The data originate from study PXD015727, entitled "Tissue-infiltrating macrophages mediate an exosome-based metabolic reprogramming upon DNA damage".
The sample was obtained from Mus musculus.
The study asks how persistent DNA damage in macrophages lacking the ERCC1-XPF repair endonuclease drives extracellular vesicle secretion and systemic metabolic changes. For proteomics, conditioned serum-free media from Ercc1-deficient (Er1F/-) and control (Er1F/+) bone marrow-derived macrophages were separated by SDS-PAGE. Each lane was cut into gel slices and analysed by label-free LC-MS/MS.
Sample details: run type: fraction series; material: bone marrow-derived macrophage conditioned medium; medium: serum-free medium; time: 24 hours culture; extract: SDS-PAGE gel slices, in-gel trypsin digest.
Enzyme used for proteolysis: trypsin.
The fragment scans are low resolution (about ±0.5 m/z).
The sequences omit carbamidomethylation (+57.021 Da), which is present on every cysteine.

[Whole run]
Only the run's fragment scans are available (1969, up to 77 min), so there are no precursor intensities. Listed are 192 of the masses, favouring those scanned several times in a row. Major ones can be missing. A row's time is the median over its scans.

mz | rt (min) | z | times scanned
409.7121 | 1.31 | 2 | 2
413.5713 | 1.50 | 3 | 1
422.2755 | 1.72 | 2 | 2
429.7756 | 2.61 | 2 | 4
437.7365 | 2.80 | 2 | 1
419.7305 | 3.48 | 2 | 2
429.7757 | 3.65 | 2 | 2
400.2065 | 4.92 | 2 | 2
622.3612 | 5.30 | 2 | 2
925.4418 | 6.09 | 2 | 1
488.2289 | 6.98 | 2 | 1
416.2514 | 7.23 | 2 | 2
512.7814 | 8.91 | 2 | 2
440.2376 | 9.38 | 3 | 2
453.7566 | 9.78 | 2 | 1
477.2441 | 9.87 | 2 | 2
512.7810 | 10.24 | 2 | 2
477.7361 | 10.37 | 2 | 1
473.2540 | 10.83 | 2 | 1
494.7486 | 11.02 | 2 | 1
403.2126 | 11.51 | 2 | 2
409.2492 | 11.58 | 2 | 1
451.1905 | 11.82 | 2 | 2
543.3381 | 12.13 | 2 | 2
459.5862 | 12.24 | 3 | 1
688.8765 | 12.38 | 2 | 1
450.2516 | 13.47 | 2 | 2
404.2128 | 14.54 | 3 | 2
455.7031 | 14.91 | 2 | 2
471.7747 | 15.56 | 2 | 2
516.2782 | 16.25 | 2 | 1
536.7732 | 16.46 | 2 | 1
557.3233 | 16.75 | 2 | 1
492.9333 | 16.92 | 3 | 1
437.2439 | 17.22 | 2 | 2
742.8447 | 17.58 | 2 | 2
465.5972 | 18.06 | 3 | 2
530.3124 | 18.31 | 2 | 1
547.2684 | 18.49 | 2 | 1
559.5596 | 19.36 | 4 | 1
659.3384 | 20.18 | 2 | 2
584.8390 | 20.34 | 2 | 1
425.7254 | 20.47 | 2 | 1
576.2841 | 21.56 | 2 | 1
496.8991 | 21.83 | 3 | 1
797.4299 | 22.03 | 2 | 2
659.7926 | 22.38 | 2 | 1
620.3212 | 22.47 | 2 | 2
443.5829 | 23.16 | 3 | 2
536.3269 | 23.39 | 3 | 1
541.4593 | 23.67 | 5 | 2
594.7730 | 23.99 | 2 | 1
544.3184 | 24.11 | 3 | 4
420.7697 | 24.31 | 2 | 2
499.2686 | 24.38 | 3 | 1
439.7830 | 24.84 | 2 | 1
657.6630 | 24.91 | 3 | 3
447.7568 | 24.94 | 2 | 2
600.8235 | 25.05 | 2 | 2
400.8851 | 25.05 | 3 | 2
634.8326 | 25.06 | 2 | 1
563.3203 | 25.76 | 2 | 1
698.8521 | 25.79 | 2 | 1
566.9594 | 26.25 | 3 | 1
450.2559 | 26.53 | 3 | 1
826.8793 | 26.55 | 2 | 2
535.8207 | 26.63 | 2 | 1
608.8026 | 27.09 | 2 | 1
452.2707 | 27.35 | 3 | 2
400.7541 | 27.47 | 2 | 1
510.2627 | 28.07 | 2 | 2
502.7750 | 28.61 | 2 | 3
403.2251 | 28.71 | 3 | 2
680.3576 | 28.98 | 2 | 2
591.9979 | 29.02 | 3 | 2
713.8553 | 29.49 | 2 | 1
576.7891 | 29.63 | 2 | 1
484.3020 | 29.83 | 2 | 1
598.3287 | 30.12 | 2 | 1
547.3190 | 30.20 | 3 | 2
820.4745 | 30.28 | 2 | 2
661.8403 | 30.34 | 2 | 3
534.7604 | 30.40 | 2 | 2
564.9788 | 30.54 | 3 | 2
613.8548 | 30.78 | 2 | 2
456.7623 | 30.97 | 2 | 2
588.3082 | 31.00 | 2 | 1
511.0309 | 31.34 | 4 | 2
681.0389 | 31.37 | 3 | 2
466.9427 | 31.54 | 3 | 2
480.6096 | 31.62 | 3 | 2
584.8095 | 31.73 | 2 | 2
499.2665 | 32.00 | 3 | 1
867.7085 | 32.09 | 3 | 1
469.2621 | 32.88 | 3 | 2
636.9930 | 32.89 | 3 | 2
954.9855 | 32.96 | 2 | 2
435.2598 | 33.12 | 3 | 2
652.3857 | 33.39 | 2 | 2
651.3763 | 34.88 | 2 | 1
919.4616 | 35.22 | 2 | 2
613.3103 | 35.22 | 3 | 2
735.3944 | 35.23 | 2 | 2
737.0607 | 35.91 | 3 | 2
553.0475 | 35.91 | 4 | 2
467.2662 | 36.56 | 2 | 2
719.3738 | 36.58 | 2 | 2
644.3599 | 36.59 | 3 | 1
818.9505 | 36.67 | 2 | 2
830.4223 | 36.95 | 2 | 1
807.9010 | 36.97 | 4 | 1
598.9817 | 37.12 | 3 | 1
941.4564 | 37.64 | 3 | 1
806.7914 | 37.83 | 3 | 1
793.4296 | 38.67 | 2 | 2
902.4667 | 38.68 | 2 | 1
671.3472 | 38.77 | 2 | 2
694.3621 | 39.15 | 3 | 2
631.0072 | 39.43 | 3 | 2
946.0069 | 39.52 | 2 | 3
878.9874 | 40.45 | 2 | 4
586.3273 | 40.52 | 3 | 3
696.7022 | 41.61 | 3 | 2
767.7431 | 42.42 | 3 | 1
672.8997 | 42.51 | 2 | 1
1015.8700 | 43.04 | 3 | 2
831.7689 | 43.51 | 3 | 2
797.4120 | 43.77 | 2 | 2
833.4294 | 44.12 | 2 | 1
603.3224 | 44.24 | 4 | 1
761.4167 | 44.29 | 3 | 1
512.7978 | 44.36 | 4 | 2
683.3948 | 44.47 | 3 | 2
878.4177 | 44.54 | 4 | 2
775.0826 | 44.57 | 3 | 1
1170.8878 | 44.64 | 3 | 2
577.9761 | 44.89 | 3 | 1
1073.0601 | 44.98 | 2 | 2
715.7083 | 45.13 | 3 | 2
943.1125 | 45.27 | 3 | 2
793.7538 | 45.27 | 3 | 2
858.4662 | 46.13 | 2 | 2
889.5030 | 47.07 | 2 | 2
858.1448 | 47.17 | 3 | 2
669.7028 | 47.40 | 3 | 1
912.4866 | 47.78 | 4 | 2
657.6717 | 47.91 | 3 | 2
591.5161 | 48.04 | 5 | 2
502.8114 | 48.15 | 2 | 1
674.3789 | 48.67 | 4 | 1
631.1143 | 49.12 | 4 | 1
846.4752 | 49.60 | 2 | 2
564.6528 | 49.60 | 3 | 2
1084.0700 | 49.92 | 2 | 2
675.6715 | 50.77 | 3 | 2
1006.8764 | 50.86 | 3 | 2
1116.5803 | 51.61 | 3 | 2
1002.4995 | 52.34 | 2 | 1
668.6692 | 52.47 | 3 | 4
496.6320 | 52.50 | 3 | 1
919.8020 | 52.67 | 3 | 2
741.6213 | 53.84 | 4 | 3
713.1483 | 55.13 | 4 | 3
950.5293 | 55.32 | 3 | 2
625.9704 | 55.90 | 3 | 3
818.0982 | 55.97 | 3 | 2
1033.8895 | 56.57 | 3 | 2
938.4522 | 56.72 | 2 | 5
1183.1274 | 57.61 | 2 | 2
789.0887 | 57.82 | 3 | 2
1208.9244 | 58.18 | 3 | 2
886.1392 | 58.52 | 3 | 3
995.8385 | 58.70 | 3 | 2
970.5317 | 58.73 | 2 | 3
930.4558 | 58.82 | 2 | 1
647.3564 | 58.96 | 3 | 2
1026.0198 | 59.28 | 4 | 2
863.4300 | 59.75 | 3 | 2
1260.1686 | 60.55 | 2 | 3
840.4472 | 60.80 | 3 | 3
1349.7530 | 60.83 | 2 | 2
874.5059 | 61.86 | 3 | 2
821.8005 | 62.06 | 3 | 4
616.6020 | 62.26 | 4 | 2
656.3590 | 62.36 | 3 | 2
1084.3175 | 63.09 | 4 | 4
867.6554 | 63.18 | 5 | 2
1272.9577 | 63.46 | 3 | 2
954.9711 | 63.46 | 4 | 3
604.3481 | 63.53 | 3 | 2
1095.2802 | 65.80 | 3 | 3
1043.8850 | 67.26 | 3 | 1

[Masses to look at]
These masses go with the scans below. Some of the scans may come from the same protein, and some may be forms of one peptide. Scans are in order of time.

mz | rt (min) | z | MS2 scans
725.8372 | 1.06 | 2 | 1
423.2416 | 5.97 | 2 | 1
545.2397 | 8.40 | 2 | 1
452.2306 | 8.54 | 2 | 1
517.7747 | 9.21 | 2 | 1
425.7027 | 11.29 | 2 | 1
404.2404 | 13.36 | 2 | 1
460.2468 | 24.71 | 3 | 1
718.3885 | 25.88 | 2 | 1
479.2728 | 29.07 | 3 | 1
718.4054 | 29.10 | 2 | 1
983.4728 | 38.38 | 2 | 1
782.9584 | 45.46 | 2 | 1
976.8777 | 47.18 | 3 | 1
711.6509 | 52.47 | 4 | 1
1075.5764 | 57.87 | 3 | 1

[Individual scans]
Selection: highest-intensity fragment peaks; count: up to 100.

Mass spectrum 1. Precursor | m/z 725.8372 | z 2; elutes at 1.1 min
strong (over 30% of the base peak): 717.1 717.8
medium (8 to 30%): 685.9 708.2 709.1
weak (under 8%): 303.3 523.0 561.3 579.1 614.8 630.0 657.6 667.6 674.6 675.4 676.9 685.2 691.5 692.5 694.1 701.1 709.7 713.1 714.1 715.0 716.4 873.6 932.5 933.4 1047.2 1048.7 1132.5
Proposed sequence: QM(+15.99)KDKQDEEQR 0.45
Protein: Calreticulin (Calr, P14211), if the peptide is right
Peak identities: 561.3 is y4, 932.5 is y7 +KQD, 717.1 is precursor-H2O++, 717.8 is precursor-NH3++, 933.4 is y7 iso1

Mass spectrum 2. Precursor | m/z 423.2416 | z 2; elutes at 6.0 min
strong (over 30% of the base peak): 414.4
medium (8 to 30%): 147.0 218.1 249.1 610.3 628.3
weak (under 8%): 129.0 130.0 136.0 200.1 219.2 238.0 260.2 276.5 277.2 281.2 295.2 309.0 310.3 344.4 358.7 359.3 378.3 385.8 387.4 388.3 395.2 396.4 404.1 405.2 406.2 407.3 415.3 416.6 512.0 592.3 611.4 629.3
Proposed sequence: EGKVVDAK 0.95
Protein: Histone-binding protein RBBP4 (Rbbp4, Q60972)
Peak identities: 147.0 is y1 +K, 218.1 is y2 +A, 358.7 is y7++, 628.3 is b6, 396.4 is b4-H2O, 610.3 is b6-H2O, 414.4 is precursor-H2O++, 629.3 is b6 iso1

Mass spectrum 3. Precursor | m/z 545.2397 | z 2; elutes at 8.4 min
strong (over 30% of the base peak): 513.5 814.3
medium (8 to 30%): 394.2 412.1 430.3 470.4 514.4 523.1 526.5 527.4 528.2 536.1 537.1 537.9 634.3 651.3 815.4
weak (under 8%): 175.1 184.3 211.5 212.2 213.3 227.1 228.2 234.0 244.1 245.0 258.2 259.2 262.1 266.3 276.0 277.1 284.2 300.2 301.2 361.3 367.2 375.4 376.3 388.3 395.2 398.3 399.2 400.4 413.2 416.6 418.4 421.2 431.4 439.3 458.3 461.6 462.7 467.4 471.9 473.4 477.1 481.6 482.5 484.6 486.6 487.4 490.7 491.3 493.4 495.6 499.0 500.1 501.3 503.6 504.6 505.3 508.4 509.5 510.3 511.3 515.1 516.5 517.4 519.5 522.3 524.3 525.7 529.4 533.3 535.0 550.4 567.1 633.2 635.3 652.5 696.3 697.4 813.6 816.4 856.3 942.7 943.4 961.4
Proposed sequence: M(+15.99)KYQECSK 0.99
Protein: Serine/threonine-protein phosphatase 5 (Ppp5c, Q60676)
Peak identities: 394.2 is y3 +CSK, 523.1 is y4 +E, 651.3 is y5 +Q, 814.3 is y6 +Y, 276.0 is b2 +M(+15.99)K, 439.3 is b3 +Y, 696.3 is b5 +QE, 943.4 is b7 +CS, 633.2 is y5-H2O, 634.3 is y5-NH3, 258.2 is b2-H2O, 421.2 is b3-H2O, 536.1 is precursor-H2O++, 537.1 is precursor-NH3++, 395.2 is y3 iso1, 524.3 is y4 iso1, 635.3 is y5-NH3 iso1, 697.4 is b5 iso1, 815.4 is y6 iso1

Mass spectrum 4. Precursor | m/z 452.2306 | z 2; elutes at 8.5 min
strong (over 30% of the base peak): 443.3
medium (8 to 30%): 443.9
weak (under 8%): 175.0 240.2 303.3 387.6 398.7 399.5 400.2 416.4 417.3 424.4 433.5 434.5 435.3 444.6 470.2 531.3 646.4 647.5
Proposed sequence: EKDDIQR 0.99
Protein: Plastin-2 (Lcp1, Q61233)
Peak identities: 416.4 is y3 +IQR, 531.3 is y4 +D, 646.4 is y5 +D, 240.2 is b2-H2O, 470.2 is b4-H2O, 443.3 is precursor-H2O++, 647.5 is y5 iso1

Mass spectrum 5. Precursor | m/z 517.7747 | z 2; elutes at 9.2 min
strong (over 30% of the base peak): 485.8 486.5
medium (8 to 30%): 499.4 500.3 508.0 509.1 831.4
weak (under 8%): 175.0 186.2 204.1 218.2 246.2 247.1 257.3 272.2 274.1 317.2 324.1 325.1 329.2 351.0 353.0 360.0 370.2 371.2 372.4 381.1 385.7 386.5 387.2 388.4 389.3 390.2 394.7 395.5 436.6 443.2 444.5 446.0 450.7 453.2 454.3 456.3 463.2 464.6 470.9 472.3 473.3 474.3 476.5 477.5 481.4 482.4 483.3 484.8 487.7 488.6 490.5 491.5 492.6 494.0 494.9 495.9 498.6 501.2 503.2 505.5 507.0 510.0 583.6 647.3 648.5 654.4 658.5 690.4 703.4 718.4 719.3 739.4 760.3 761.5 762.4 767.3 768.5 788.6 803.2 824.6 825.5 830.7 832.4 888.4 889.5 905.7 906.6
Proposed sequence: RAASNM(+15.99)ALGK 0.90
Protein: Serine/threonine-protein phosphatase 5 (Ppp5c, Q60676)
Peak identities: 204.1 is y2 +GK, 317.2 is y3 +L, 388.4 is y4 +A, 500.3 is b5, 831.4 is b8 +M(+15.99)AL, 888.4 is b9 +G, 371.2 is y4-NH3, 483.3 is b5-NH3, 472.3 is a5, 509.1 is precursor-H2O++, 501.2 is b5 iso1, 832.4 is b8 iso1, 889.5 is b9 iso1

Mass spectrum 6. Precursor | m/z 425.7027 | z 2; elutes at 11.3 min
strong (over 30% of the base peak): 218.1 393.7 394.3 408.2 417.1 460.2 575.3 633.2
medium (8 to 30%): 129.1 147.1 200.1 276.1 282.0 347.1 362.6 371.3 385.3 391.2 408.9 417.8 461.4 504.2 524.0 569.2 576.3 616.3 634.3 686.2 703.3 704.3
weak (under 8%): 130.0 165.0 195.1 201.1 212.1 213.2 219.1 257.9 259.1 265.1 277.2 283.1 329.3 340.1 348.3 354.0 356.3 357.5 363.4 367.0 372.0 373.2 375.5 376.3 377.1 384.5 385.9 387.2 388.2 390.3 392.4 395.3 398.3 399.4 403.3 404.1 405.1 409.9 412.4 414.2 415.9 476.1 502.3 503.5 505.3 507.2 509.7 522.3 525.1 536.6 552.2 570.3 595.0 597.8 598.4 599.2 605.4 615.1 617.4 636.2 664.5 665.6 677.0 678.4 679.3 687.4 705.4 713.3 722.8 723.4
Proposed sequence: M(+15.99)VQEAEK 0.55
Protein: Heat shock cognate 71 kDa protein (Hspa8, P63017), if the peptide is right
Peak identities: 147.1 is y1 +K, 276.1 is y2 +E, 703.3 is y6, 504.2 is b4, 575.3 is b5 +A, 704.3 is b6 +E, 129.1 is y1-H2O, 259.1 is y2-NH3, 686.2 is b6-H2O, 347.1 is y3 or a3, 417.1 is precursor-H2O++, 505.3 is b4 iso1, 576.3 is b5 iso1, 705.4 is b6 iso1

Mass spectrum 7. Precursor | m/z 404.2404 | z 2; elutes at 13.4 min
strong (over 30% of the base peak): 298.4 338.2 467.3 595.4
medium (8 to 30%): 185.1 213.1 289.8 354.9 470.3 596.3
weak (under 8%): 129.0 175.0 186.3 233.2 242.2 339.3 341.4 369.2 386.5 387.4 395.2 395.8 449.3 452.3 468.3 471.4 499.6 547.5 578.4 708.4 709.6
Proposed sequence: VLSLGYR 0.98
Protein: Hyaluronan synthase 3 (Has3, O08650)
Peak identities: 338.2 is y2 +YR, 595.4 is y5 +SLG, 298.4 is y5++, 708.4 is y6 +L, 354.9 is y6++, 213.1 is b2 +VL, 470.3 is b5 +SLG, 452.3 is b5-H2O, 185.1 is a2, 471.4 is b5 iso1, 596.3 is y5 iso1, 709.6 is y6 iso1

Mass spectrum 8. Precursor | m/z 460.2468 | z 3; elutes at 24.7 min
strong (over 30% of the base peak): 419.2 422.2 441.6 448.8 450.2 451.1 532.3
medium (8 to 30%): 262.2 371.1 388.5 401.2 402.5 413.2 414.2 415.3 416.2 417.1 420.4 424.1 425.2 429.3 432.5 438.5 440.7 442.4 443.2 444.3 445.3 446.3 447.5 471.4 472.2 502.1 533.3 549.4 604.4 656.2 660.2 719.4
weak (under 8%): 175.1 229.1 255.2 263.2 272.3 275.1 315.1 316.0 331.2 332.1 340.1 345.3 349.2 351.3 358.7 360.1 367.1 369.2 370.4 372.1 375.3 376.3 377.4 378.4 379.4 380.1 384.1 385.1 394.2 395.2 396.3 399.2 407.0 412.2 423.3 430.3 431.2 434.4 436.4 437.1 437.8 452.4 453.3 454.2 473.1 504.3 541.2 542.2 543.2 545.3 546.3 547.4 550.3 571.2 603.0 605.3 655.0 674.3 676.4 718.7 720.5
Proposed sequence: DRFLKDGQPFR 0.99
Protein: Beta-galactosidase (Glb1, P23780)
Peak identities: 175.1 is y1 +R, 604.4 is y5, 719.4 is y6 +D, 422.2 is y10+++, 532.3 is b4, 388.5 is b6++ +KD, 401.2 is b3-H2O or y3-H2O, 419.2 is b3 or y3, 533.3 is b4 iso1, 605.3 is y5 iso1, 720.5 is y6 iso1

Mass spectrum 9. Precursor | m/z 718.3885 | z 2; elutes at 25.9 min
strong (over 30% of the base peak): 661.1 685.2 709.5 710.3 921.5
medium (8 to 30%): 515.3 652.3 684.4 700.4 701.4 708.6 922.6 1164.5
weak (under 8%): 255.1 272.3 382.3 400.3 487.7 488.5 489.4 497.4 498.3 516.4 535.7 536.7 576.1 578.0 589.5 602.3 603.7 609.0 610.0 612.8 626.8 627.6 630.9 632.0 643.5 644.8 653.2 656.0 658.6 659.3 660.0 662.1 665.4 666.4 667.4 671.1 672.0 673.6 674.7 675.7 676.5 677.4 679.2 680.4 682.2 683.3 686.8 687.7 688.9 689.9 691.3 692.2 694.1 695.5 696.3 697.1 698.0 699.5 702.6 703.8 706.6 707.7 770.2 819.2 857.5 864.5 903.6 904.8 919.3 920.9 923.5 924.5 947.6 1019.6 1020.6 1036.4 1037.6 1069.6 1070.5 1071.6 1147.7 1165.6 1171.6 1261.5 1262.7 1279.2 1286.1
Proposed sequence: AVTKPRYMQWR 0.40
Protein: Inositol-trisphosphate 3-kinase A (Itpka, Q8R071), if the peptide is right
Peak identities: 1036.4 is y7, 1164.5 is y8 +K, 272.3 is b3 +AVT, 400.3 is b4 +K, 497.4 is b5 +P, 947.6 is b8 +RYM, 1261.5 is b10 +QW, 602.3 is y4-H2O, 709.5 is precursor-H2O++, 710.3 is precursor-NH3++, 1037.6 is y7 iso1, 1165.6 is y8 iso1, 1262.7 is b10 iso1

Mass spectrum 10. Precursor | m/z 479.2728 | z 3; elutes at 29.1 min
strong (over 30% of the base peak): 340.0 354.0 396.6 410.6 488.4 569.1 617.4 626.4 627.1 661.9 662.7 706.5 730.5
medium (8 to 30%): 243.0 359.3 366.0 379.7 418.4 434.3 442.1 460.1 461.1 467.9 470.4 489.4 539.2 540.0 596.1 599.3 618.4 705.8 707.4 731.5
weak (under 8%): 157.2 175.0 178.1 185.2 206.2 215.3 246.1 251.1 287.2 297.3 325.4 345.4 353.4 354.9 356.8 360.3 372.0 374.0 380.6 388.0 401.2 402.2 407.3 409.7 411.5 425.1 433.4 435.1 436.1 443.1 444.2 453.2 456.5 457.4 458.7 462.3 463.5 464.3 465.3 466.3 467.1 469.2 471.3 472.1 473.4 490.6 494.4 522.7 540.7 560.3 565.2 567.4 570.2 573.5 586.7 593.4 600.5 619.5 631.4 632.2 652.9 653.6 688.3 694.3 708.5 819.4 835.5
Proposed sequence: LADRIHLEELAR 0.99
Protein: Xaa-Pro dipeptidase (Pepd, Q11136)
Peak identities: 359.3 is y3 +LAR, 488.4 is y4 +E, 617.4 is y5 +E, 730.5 is y6 +L, 366.0 is y6++, 434.3 is y7++ +H, 569.1 is y9++ +RI, 379.7 is y9+++, 626.4 is y10++ +D, 661.9 is y11++ +A, 185.2 is b2 +LA, 706.5 is b6, 354.0 is b6++, 410.6 is b7++ +L, 539.2 is b9++ +EE, 596.1 is b10++ +L, 470.4 is y4-H2O, 599.3 is y5-H2O, 360.3 is y3 iso1, 489.4 is y4 iso1, 618.4 is y5 iso1, 707.4 is b6 iso1, 731.5 is y6 iso1

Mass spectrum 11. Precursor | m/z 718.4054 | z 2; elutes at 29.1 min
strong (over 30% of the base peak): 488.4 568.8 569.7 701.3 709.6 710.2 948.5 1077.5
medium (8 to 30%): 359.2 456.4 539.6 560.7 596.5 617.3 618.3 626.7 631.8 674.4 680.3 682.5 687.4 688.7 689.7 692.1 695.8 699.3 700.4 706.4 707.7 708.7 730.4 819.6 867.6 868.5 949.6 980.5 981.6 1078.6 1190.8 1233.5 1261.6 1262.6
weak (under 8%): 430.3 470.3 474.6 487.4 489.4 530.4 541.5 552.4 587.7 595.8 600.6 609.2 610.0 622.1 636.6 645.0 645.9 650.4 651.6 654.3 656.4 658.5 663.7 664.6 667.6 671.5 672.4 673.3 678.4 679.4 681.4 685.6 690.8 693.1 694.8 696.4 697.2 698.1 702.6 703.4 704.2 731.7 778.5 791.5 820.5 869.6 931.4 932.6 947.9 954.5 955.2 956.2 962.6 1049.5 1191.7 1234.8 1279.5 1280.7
The same neutral mass as scan 10, at another charge and at about the same time. Recurring here: scan 10's b6, y3, y4, y5, y6 and y9++.
Proposed sequence: LADRIHLEELAR 0.99
Protein: Xaa-Pro dipeptidase (Pepd, Q11136)
Peak identities: 359.2 is y3 +LAR, 488.4 is y4 +E, 617.3 is y5 +E, 730.4 is y6 +L, 867.6 is y7 +H, 980.5 is y8 +I, 568.8 is y9++ +R, 456.4 is b4, 706.4 is b6 +IH, 819.6 is b7 +L, 948.5 is b8 +E, 1077.5 is b9 +E, 1190.8 is b10 +L, 1261.6 is b11 +A, 470.3 is y4-H2O, 962.6 is y8-H2O, 552.4 is b5-NH3, 931.4 is b8-NH3, 791.5 is a7, 1049.5 is a9, 709.6 is precursor-H2O++, 489.4 is y4 iso1, 868.5 is y7 iso1, 949.6 is b8 iso1, 981.6 is y8 iso1, 1078.6 is b9 iso1, 1191.7 is b10 iso1, 1262.6 is b11 iso1

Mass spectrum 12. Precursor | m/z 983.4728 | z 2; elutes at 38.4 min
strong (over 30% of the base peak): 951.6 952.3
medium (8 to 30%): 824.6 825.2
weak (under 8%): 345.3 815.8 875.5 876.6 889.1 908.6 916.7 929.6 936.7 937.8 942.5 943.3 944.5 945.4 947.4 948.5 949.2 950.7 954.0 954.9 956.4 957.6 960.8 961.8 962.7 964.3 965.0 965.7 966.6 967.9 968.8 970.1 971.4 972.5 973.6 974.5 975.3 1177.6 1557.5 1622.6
Proposed sequence: (+42.01)-M(+15.99)EGPLSVFGDRSTGEAVR 0.60
Protein: T-complex protein 1 subunit alpha (Tcp1, P11983), if the peptide is right
Peak identities: 345.3 is y3 +AVR, 875.5 is y8, 824.6 is y16++, 973.6 is y9-NH3, 974.5 is precursor-H2O++, 876.6 is y8 iso1

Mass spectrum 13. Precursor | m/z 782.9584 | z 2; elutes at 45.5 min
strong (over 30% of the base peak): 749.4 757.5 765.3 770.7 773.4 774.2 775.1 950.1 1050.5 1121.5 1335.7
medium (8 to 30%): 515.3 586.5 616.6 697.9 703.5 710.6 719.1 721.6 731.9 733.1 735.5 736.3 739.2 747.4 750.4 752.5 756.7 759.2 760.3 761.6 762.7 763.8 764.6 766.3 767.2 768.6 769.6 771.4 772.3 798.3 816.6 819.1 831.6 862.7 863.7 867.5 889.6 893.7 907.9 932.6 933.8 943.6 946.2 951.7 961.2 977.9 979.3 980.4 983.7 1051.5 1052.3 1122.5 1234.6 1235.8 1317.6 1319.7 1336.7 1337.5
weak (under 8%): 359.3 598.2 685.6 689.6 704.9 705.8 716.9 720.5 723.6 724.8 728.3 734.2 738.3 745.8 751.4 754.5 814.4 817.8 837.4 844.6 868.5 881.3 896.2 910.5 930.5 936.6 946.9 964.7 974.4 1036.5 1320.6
Proposed sequence: TKTLATSLYNLLAR 0.99
Protein: Beta-galactosidase (Glb1, P23780)
Peak identities: 749.4 is y6, 1050.5 is y9 +TSL, 1121.5 is y10 +A, 1234.6 is y11 +L, 1335.7 is y12 +T, 515.3 is b5, 1319.7 is b12, 598.2 is b6-H2O, 774.2 is precursor-H2O++, 750.4 is y6 iso1, 1051.5 is y9 iso1, 1122.5 is y10 iso1, 1235.8 is y11 iso1, 1320.6 is b12 iso1, 1336.7 is y12 iso1

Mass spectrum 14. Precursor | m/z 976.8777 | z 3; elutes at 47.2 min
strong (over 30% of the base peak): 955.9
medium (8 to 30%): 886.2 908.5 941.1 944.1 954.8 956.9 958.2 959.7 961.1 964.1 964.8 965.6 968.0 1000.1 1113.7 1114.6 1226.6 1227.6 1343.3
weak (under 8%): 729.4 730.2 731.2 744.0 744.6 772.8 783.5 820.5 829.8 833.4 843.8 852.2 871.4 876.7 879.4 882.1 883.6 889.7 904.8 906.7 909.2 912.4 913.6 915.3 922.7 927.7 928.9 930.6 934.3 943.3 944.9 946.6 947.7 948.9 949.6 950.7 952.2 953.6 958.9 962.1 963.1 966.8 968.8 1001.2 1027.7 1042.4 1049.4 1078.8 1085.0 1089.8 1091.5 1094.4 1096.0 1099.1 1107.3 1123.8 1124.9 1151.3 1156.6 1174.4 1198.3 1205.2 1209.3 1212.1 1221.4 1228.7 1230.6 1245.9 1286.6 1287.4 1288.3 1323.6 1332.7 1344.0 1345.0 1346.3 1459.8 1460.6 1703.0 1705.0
Proposed sequence: RVAESTQVLELPFKGDDITM(+15.99)VLILPK 0.99
Protein: Antithrombin-III (SERPINC1, P41361, Bos taurus), a common contaminant
Peak identities: 930.6 is y8, 1703.0 is y15, 908.5 is y16++ +L, 871.4 is b8, 1113.7 is b10 +LE, 1226.6 is b11 +L, 1323.6 is b12 +P, 886.2 is b16++, 1000.1 is b18++ +DI, 1343.3 is b24++, 964.1 is y17-H2O++, 1114.6 is b10 iso1, 1227.6 is b11 iso1

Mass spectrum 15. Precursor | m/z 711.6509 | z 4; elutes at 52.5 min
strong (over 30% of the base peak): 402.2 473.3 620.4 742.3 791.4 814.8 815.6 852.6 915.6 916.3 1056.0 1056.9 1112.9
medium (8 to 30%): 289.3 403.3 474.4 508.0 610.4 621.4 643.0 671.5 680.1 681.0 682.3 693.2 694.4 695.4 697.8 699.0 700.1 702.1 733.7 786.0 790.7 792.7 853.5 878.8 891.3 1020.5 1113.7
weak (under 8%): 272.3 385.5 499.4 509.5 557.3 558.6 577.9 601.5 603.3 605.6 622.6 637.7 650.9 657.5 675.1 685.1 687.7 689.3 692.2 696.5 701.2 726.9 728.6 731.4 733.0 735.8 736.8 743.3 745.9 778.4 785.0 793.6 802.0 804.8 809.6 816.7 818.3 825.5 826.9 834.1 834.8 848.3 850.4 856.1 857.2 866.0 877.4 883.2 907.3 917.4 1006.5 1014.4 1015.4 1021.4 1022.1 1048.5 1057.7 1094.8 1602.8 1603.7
Proposed sequence: (+42.01)-ASTVRPSFSLGNETLKVPLALFALNR 0.99
Protein: Xaa-Pro dipeptidase (Pepd, Q11136)
Peak identities: 289.3 is y2 +NR, 402.2 is y3 +L, 473.3 is y4 +A, 620.4 is y5 +F, 508.0 is y9++, 1113.7 is y10 +V, 728.6 is y13++ +TLK, 878.8 is y16++ +GNE, 702.1 is y19+++ +FSL, 557.3 is b5, 1602.8 is b15, 802.0 is b15++, 866.0 is b16++ +K, 915.6 is b17++ +V, 643.0 is b18+++ +P, 1020.5 is b19++ +L, 681.0 is b19+++, 1056.0 is b20++ +A, 1112.9 is b21++ +L, 742.3 is b21+++, 791.4 is b22+++ +F, 814.8 is b23+++ +A, 852.6 is b24+++ +L, 603.3 is y5-NH3, 403.3 is y3 iso1, 474.4 is y4 iso1, 621.4 is y5 iso1, 1603.7 is b15 iso1

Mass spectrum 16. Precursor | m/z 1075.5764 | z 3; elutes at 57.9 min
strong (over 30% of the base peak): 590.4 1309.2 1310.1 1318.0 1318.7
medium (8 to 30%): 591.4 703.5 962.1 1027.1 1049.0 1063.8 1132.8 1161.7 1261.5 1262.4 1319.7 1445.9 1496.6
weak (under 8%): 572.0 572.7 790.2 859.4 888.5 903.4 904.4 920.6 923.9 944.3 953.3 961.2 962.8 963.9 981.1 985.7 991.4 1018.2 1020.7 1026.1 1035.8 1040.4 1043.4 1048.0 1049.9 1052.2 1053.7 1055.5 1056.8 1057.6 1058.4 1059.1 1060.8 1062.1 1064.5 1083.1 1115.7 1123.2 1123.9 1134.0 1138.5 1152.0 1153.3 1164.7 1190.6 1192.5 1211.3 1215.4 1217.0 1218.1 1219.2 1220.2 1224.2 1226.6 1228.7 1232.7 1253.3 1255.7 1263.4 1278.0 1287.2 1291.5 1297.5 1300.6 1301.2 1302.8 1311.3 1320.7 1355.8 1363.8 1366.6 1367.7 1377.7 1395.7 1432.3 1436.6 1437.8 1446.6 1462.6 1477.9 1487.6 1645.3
Proposed sequence: AVINSAGYKVLTSVDQYLELVGNSLPGTTSK 0.90
Protein: Protein Niban 2 (Niban2, Q8R1F1)
Peak identities: 590.4 is y6, 703.5 is y7 +L, 1302.8 is y13, 962.1 is b18++, 1132.8 is b21++ +ELV, 1261.5 is b24++ +GNS, 1318.0 is b25++ +L, 1445.9 is b28++ +PGT, 1496.6 is b29++ +T, 1309.2 is b25-H2O++, 591.4 is y6 iso1

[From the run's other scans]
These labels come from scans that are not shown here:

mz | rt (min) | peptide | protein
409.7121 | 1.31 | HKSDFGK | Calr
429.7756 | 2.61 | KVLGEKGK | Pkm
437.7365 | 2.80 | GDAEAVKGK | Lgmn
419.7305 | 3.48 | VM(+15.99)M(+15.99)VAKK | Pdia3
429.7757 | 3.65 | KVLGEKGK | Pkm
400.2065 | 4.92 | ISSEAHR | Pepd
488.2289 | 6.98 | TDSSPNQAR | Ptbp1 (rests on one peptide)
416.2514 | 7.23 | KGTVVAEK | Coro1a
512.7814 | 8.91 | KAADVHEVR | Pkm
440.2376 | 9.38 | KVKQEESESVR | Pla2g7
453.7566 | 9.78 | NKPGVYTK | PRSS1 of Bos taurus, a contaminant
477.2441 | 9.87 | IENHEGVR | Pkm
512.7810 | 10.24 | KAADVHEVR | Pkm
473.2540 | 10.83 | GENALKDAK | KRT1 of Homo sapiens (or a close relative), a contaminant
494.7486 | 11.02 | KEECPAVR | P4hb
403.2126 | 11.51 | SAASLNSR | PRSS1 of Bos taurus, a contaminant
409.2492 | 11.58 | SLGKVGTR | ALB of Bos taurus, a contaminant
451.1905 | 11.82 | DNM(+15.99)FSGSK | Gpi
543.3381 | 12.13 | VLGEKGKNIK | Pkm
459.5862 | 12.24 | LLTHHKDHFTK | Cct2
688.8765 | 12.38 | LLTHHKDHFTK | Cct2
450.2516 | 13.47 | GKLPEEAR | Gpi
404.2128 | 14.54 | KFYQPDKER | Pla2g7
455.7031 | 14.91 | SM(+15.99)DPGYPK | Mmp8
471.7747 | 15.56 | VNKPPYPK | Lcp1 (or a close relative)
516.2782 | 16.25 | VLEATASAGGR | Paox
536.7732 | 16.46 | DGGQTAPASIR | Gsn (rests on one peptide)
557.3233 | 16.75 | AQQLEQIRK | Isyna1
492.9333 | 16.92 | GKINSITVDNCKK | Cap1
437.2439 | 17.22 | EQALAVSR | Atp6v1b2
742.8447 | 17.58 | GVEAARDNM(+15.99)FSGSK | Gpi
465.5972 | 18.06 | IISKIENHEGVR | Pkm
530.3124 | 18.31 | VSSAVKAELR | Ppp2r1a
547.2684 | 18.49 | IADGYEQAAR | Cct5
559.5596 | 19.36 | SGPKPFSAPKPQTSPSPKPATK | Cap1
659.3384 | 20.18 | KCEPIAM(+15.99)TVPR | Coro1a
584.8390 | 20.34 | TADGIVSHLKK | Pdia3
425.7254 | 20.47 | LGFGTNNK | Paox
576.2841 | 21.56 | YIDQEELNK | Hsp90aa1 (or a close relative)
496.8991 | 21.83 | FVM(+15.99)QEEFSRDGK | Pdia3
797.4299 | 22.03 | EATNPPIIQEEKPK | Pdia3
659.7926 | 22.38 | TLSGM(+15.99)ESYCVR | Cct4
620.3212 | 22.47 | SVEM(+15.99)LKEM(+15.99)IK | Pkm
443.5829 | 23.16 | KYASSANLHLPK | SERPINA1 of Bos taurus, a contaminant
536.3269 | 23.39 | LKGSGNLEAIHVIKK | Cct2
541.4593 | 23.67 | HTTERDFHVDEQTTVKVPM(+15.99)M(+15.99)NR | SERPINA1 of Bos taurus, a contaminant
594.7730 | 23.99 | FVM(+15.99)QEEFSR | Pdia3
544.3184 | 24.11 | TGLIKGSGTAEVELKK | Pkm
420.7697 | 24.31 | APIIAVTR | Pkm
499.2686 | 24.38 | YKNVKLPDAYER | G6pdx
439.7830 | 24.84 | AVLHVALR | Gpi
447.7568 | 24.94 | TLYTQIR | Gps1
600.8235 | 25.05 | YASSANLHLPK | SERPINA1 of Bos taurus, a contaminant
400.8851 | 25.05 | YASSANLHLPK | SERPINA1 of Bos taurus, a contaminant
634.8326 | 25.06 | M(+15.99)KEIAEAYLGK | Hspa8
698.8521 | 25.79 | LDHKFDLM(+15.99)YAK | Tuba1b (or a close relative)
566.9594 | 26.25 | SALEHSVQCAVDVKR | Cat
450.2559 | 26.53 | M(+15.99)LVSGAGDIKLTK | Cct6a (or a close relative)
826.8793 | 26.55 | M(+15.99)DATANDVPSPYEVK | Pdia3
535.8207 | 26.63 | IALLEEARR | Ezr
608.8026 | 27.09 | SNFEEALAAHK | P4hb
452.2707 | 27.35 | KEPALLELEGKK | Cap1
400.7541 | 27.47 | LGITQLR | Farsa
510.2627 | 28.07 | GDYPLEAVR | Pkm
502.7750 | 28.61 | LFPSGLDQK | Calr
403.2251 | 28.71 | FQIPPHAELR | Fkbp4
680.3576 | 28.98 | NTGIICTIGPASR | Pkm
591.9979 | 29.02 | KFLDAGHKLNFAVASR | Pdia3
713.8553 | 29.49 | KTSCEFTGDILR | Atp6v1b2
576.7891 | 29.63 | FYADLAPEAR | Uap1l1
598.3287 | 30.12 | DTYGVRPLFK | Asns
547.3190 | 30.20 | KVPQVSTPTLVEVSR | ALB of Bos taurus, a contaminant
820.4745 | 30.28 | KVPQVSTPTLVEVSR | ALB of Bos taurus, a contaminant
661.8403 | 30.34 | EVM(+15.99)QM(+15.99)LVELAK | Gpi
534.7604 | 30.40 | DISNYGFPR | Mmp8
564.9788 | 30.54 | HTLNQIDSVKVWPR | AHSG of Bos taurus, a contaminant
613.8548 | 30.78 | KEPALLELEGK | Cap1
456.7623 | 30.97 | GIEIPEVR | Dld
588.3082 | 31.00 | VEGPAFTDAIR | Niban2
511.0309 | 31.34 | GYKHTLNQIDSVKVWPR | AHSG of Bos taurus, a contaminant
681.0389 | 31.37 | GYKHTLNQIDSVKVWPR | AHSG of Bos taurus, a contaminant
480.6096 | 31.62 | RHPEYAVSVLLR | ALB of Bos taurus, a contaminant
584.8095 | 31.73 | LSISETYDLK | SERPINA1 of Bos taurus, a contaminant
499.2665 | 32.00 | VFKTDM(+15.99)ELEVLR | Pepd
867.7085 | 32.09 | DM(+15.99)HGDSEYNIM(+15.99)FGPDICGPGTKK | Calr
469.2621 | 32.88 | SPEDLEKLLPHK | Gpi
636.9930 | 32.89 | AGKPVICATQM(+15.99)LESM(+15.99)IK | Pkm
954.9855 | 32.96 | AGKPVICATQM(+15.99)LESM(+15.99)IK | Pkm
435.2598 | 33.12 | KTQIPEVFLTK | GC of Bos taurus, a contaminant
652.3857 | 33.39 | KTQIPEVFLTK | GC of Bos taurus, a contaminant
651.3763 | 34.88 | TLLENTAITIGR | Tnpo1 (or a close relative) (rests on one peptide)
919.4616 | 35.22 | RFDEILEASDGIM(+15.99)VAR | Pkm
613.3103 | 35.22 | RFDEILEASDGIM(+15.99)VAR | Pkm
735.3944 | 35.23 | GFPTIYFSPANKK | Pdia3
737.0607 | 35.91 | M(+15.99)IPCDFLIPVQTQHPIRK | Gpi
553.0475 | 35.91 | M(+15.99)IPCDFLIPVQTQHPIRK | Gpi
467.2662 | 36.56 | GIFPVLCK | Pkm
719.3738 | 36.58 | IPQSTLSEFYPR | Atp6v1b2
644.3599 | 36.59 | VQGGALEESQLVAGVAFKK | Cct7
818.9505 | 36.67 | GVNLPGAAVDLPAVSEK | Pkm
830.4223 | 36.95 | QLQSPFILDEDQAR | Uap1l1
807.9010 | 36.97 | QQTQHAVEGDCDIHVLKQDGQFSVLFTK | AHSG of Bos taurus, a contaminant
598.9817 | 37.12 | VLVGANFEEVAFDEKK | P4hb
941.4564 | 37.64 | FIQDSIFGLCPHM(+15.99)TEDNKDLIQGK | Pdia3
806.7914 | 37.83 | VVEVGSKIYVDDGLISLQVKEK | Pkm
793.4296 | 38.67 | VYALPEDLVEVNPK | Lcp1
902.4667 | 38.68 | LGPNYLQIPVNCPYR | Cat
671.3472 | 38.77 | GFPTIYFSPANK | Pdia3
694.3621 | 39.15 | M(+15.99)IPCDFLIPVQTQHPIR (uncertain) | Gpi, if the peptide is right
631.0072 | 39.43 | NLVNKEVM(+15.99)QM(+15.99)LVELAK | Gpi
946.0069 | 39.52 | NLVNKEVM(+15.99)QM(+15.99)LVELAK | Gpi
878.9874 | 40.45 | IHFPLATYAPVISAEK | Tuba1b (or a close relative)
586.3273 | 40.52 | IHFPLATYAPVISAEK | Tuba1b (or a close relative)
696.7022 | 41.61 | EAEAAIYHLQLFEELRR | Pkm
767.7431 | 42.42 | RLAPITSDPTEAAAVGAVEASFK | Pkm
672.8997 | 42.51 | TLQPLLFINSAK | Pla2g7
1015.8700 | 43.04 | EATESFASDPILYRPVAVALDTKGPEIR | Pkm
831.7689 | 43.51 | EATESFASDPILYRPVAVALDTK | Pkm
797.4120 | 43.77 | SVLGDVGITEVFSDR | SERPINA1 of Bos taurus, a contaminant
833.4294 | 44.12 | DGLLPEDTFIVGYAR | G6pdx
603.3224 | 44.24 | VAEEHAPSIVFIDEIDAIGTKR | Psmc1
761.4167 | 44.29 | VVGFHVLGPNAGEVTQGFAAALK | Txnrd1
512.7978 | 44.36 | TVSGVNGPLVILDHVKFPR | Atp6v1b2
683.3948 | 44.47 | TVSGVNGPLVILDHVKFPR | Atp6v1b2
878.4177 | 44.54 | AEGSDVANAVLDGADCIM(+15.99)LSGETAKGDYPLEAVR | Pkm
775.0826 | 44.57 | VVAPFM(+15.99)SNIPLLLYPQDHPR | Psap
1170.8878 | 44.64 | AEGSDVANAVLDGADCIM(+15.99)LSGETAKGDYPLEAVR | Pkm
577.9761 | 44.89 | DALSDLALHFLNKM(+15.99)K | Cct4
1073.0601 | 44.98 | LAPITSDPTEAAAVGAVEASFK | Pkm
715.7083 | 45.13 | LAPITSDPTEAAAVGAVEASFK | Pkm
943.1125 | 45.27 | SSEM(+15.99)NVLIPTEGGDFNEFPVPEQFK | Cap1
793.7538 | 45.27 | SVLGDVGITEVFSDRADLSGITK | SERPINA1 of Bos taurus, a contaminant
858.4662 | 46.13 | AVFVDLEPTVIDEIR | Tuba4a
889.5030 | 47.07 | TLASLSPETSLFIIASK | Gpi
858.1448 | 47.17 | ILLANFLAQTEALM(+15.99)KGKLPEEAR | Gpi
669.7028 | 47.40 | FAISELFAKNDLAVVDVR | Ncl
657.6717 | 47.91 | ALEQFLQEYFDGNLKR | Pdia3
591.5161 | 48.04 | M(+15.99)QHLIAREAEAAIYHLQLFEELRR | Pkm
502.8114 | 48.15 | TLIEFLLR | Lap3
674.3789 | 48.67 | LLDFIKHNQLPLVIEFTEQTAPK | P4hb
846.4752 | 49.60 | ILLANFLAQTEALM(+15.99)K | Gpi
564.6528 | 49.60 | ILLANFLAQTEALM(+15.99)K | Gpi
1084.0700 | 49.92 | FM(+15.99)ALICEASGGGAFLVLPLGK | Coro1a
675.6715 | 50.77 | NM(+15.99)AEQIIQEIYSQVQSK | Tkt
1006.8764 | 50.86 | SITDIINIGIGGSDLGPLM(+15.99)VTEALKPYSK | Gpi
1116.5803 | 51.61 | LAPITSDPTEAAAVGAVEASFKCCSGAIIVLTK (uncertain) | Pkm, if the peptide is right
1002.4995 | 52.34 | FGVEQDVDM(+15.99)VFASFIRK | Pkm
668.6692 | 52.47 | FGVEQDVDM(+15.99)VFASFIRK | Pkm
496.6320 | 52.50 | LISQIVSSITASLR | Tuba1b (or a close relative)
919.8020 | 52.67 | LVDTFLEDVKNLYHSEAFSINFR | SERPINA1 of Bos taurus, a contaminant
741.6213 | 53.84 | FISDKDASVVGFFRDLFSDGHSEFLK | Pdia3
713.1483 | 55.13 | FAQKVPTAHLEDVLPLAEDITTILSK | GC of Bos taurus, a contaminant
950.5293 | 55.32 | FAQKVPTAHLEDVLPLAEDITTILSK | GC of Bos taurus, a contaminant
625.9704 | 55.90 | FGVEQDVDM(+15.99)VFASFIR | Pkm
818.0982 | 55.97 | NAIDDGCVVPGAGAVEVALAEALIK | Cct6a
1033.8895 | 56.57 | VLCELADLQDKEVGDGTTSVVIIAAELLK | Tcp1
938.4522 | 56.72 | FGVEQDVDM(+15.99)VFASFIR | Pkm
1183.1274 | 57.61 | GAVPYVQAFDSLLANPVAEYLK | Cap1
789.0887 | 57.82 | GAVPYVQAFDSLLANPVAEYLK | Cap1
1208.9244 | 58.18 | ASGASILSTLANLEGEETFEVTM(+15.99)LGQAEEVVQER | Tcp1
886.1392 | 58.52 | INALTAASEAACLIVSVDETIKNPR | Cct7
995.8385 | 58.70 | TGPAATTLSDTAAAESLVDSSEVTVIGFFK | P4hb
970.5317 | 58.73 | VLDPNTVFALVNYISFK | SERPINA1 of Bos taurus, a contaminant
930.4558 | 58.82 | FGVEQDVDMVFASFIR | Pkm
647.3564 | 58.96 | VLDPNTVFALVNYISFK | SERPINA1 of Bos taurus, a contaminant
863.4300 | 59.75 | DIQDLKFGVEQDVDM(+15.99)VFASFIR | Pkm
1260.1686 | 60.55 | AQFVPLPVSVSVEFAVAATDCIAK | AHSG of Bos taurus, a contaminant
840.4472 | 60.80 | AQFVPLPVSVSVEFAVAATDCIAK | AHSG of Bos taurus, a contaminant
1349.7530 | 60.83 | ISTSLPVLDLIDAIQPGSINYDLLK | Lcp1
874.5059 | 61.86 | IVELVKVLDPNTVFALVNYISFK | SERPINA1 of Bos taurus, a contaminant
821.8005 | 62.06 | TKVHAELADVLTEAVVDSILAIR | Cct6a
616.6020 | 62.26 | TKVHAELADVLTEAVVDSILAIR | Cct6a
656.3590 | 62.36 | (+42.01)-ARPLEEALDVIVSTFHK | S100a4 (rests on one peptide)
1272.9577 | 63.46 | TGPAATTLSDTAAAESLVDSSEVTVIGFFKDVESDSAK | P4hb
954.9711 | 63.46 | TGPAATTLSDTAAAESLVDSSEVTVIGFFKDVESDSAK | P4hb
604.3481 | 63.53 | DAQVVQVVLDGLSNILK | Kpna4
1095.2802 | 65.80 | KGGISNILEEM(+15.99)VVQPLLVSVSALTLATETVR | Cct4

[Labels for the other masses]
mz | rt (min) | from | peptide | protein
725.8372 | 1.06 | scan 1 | QM(+15.99)KDKQDEEQR (only a guess) | Calr, if the peptide is right
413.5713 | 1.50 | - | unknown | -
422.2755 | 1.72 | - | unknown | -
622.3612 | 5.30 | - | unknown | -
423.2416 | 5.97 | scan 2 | EGKVVDAK | Rbbp4
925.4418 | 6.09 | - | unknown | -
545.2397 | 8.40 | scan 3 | M(+15.99)KYQECSK | Ppp5c
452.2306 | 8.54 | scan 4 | EKDDIQR | Lcp1
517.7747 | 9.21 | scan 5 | RAASNM(+15.99)ALGK | Ppp5c
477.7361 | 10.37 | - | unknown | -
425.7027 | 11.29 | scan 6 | M(+15.99)VQEAEK (uncertain) | Hspa8, if the peptide is right
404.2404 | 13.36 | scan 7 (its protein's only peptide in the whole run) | VLSLGYR | Has3 (rests on one peptide)
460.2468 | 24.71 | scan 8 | DRFLKDGQPFR | Glb1
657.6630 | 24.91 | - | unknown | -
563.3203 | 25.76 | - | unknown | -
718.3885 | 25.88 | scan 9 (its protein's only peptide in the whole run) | AVTKPRYMQWR (only a guess) | Itpka, if the peptide is right (rests on one peptide)
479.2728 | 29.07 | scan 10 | LADRIHLEELAR | Pepd
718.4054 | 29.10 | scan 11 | LADRIHLEELAR | Pepd
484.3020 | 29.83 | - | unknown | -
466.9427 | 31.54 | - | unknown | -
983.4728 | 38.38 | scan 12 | (+42.01)-M(+15.99)EGPLSVFGDRSTGEAVR (uncertain) | Tcp1, if the peptide is right
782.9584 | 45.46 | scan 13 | TKTLATSLYNLLAR | Glb1
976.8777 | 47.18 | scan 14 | RVAESTQVLELPFKGDDITM(+15.99)VLILPK | SERPINC1 of Bos taurus, a contaminant
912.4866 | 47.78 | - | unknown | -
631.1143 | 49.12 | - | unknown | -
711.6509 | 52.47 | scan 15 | (+42.01)-ASTVRPSFSLGNETLKVPLALFALNR | Pepd
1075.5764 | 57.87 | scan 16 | AVINSAGYKVLTSVDQYLELVGNSLPGTTSK | Niban2
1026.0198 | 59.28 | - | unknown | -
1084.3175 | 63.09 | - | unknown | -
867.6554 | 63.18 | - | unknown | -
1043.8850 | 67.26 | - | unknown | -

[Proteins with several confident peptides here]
- Scans 3 and 5: 2 peptides of Serine/threonine-protein phosphatase 5 (Ppp5c, Q60676). These scans cover residues 102-111 and 134-141 of its 499 residues.
- Scans 8 and 13: 2 peptides of Beta-galactosidase (Glb1, P23780). These scans cover residues 40-50 and 287-300 of its 647 residues.
- Scans 10, 11 and 15: 2 peptides of Xaa-Pro dipeptidase (Pepd, Q11136). These scans cover residues 2-27 and 332-343 of its 493 residues.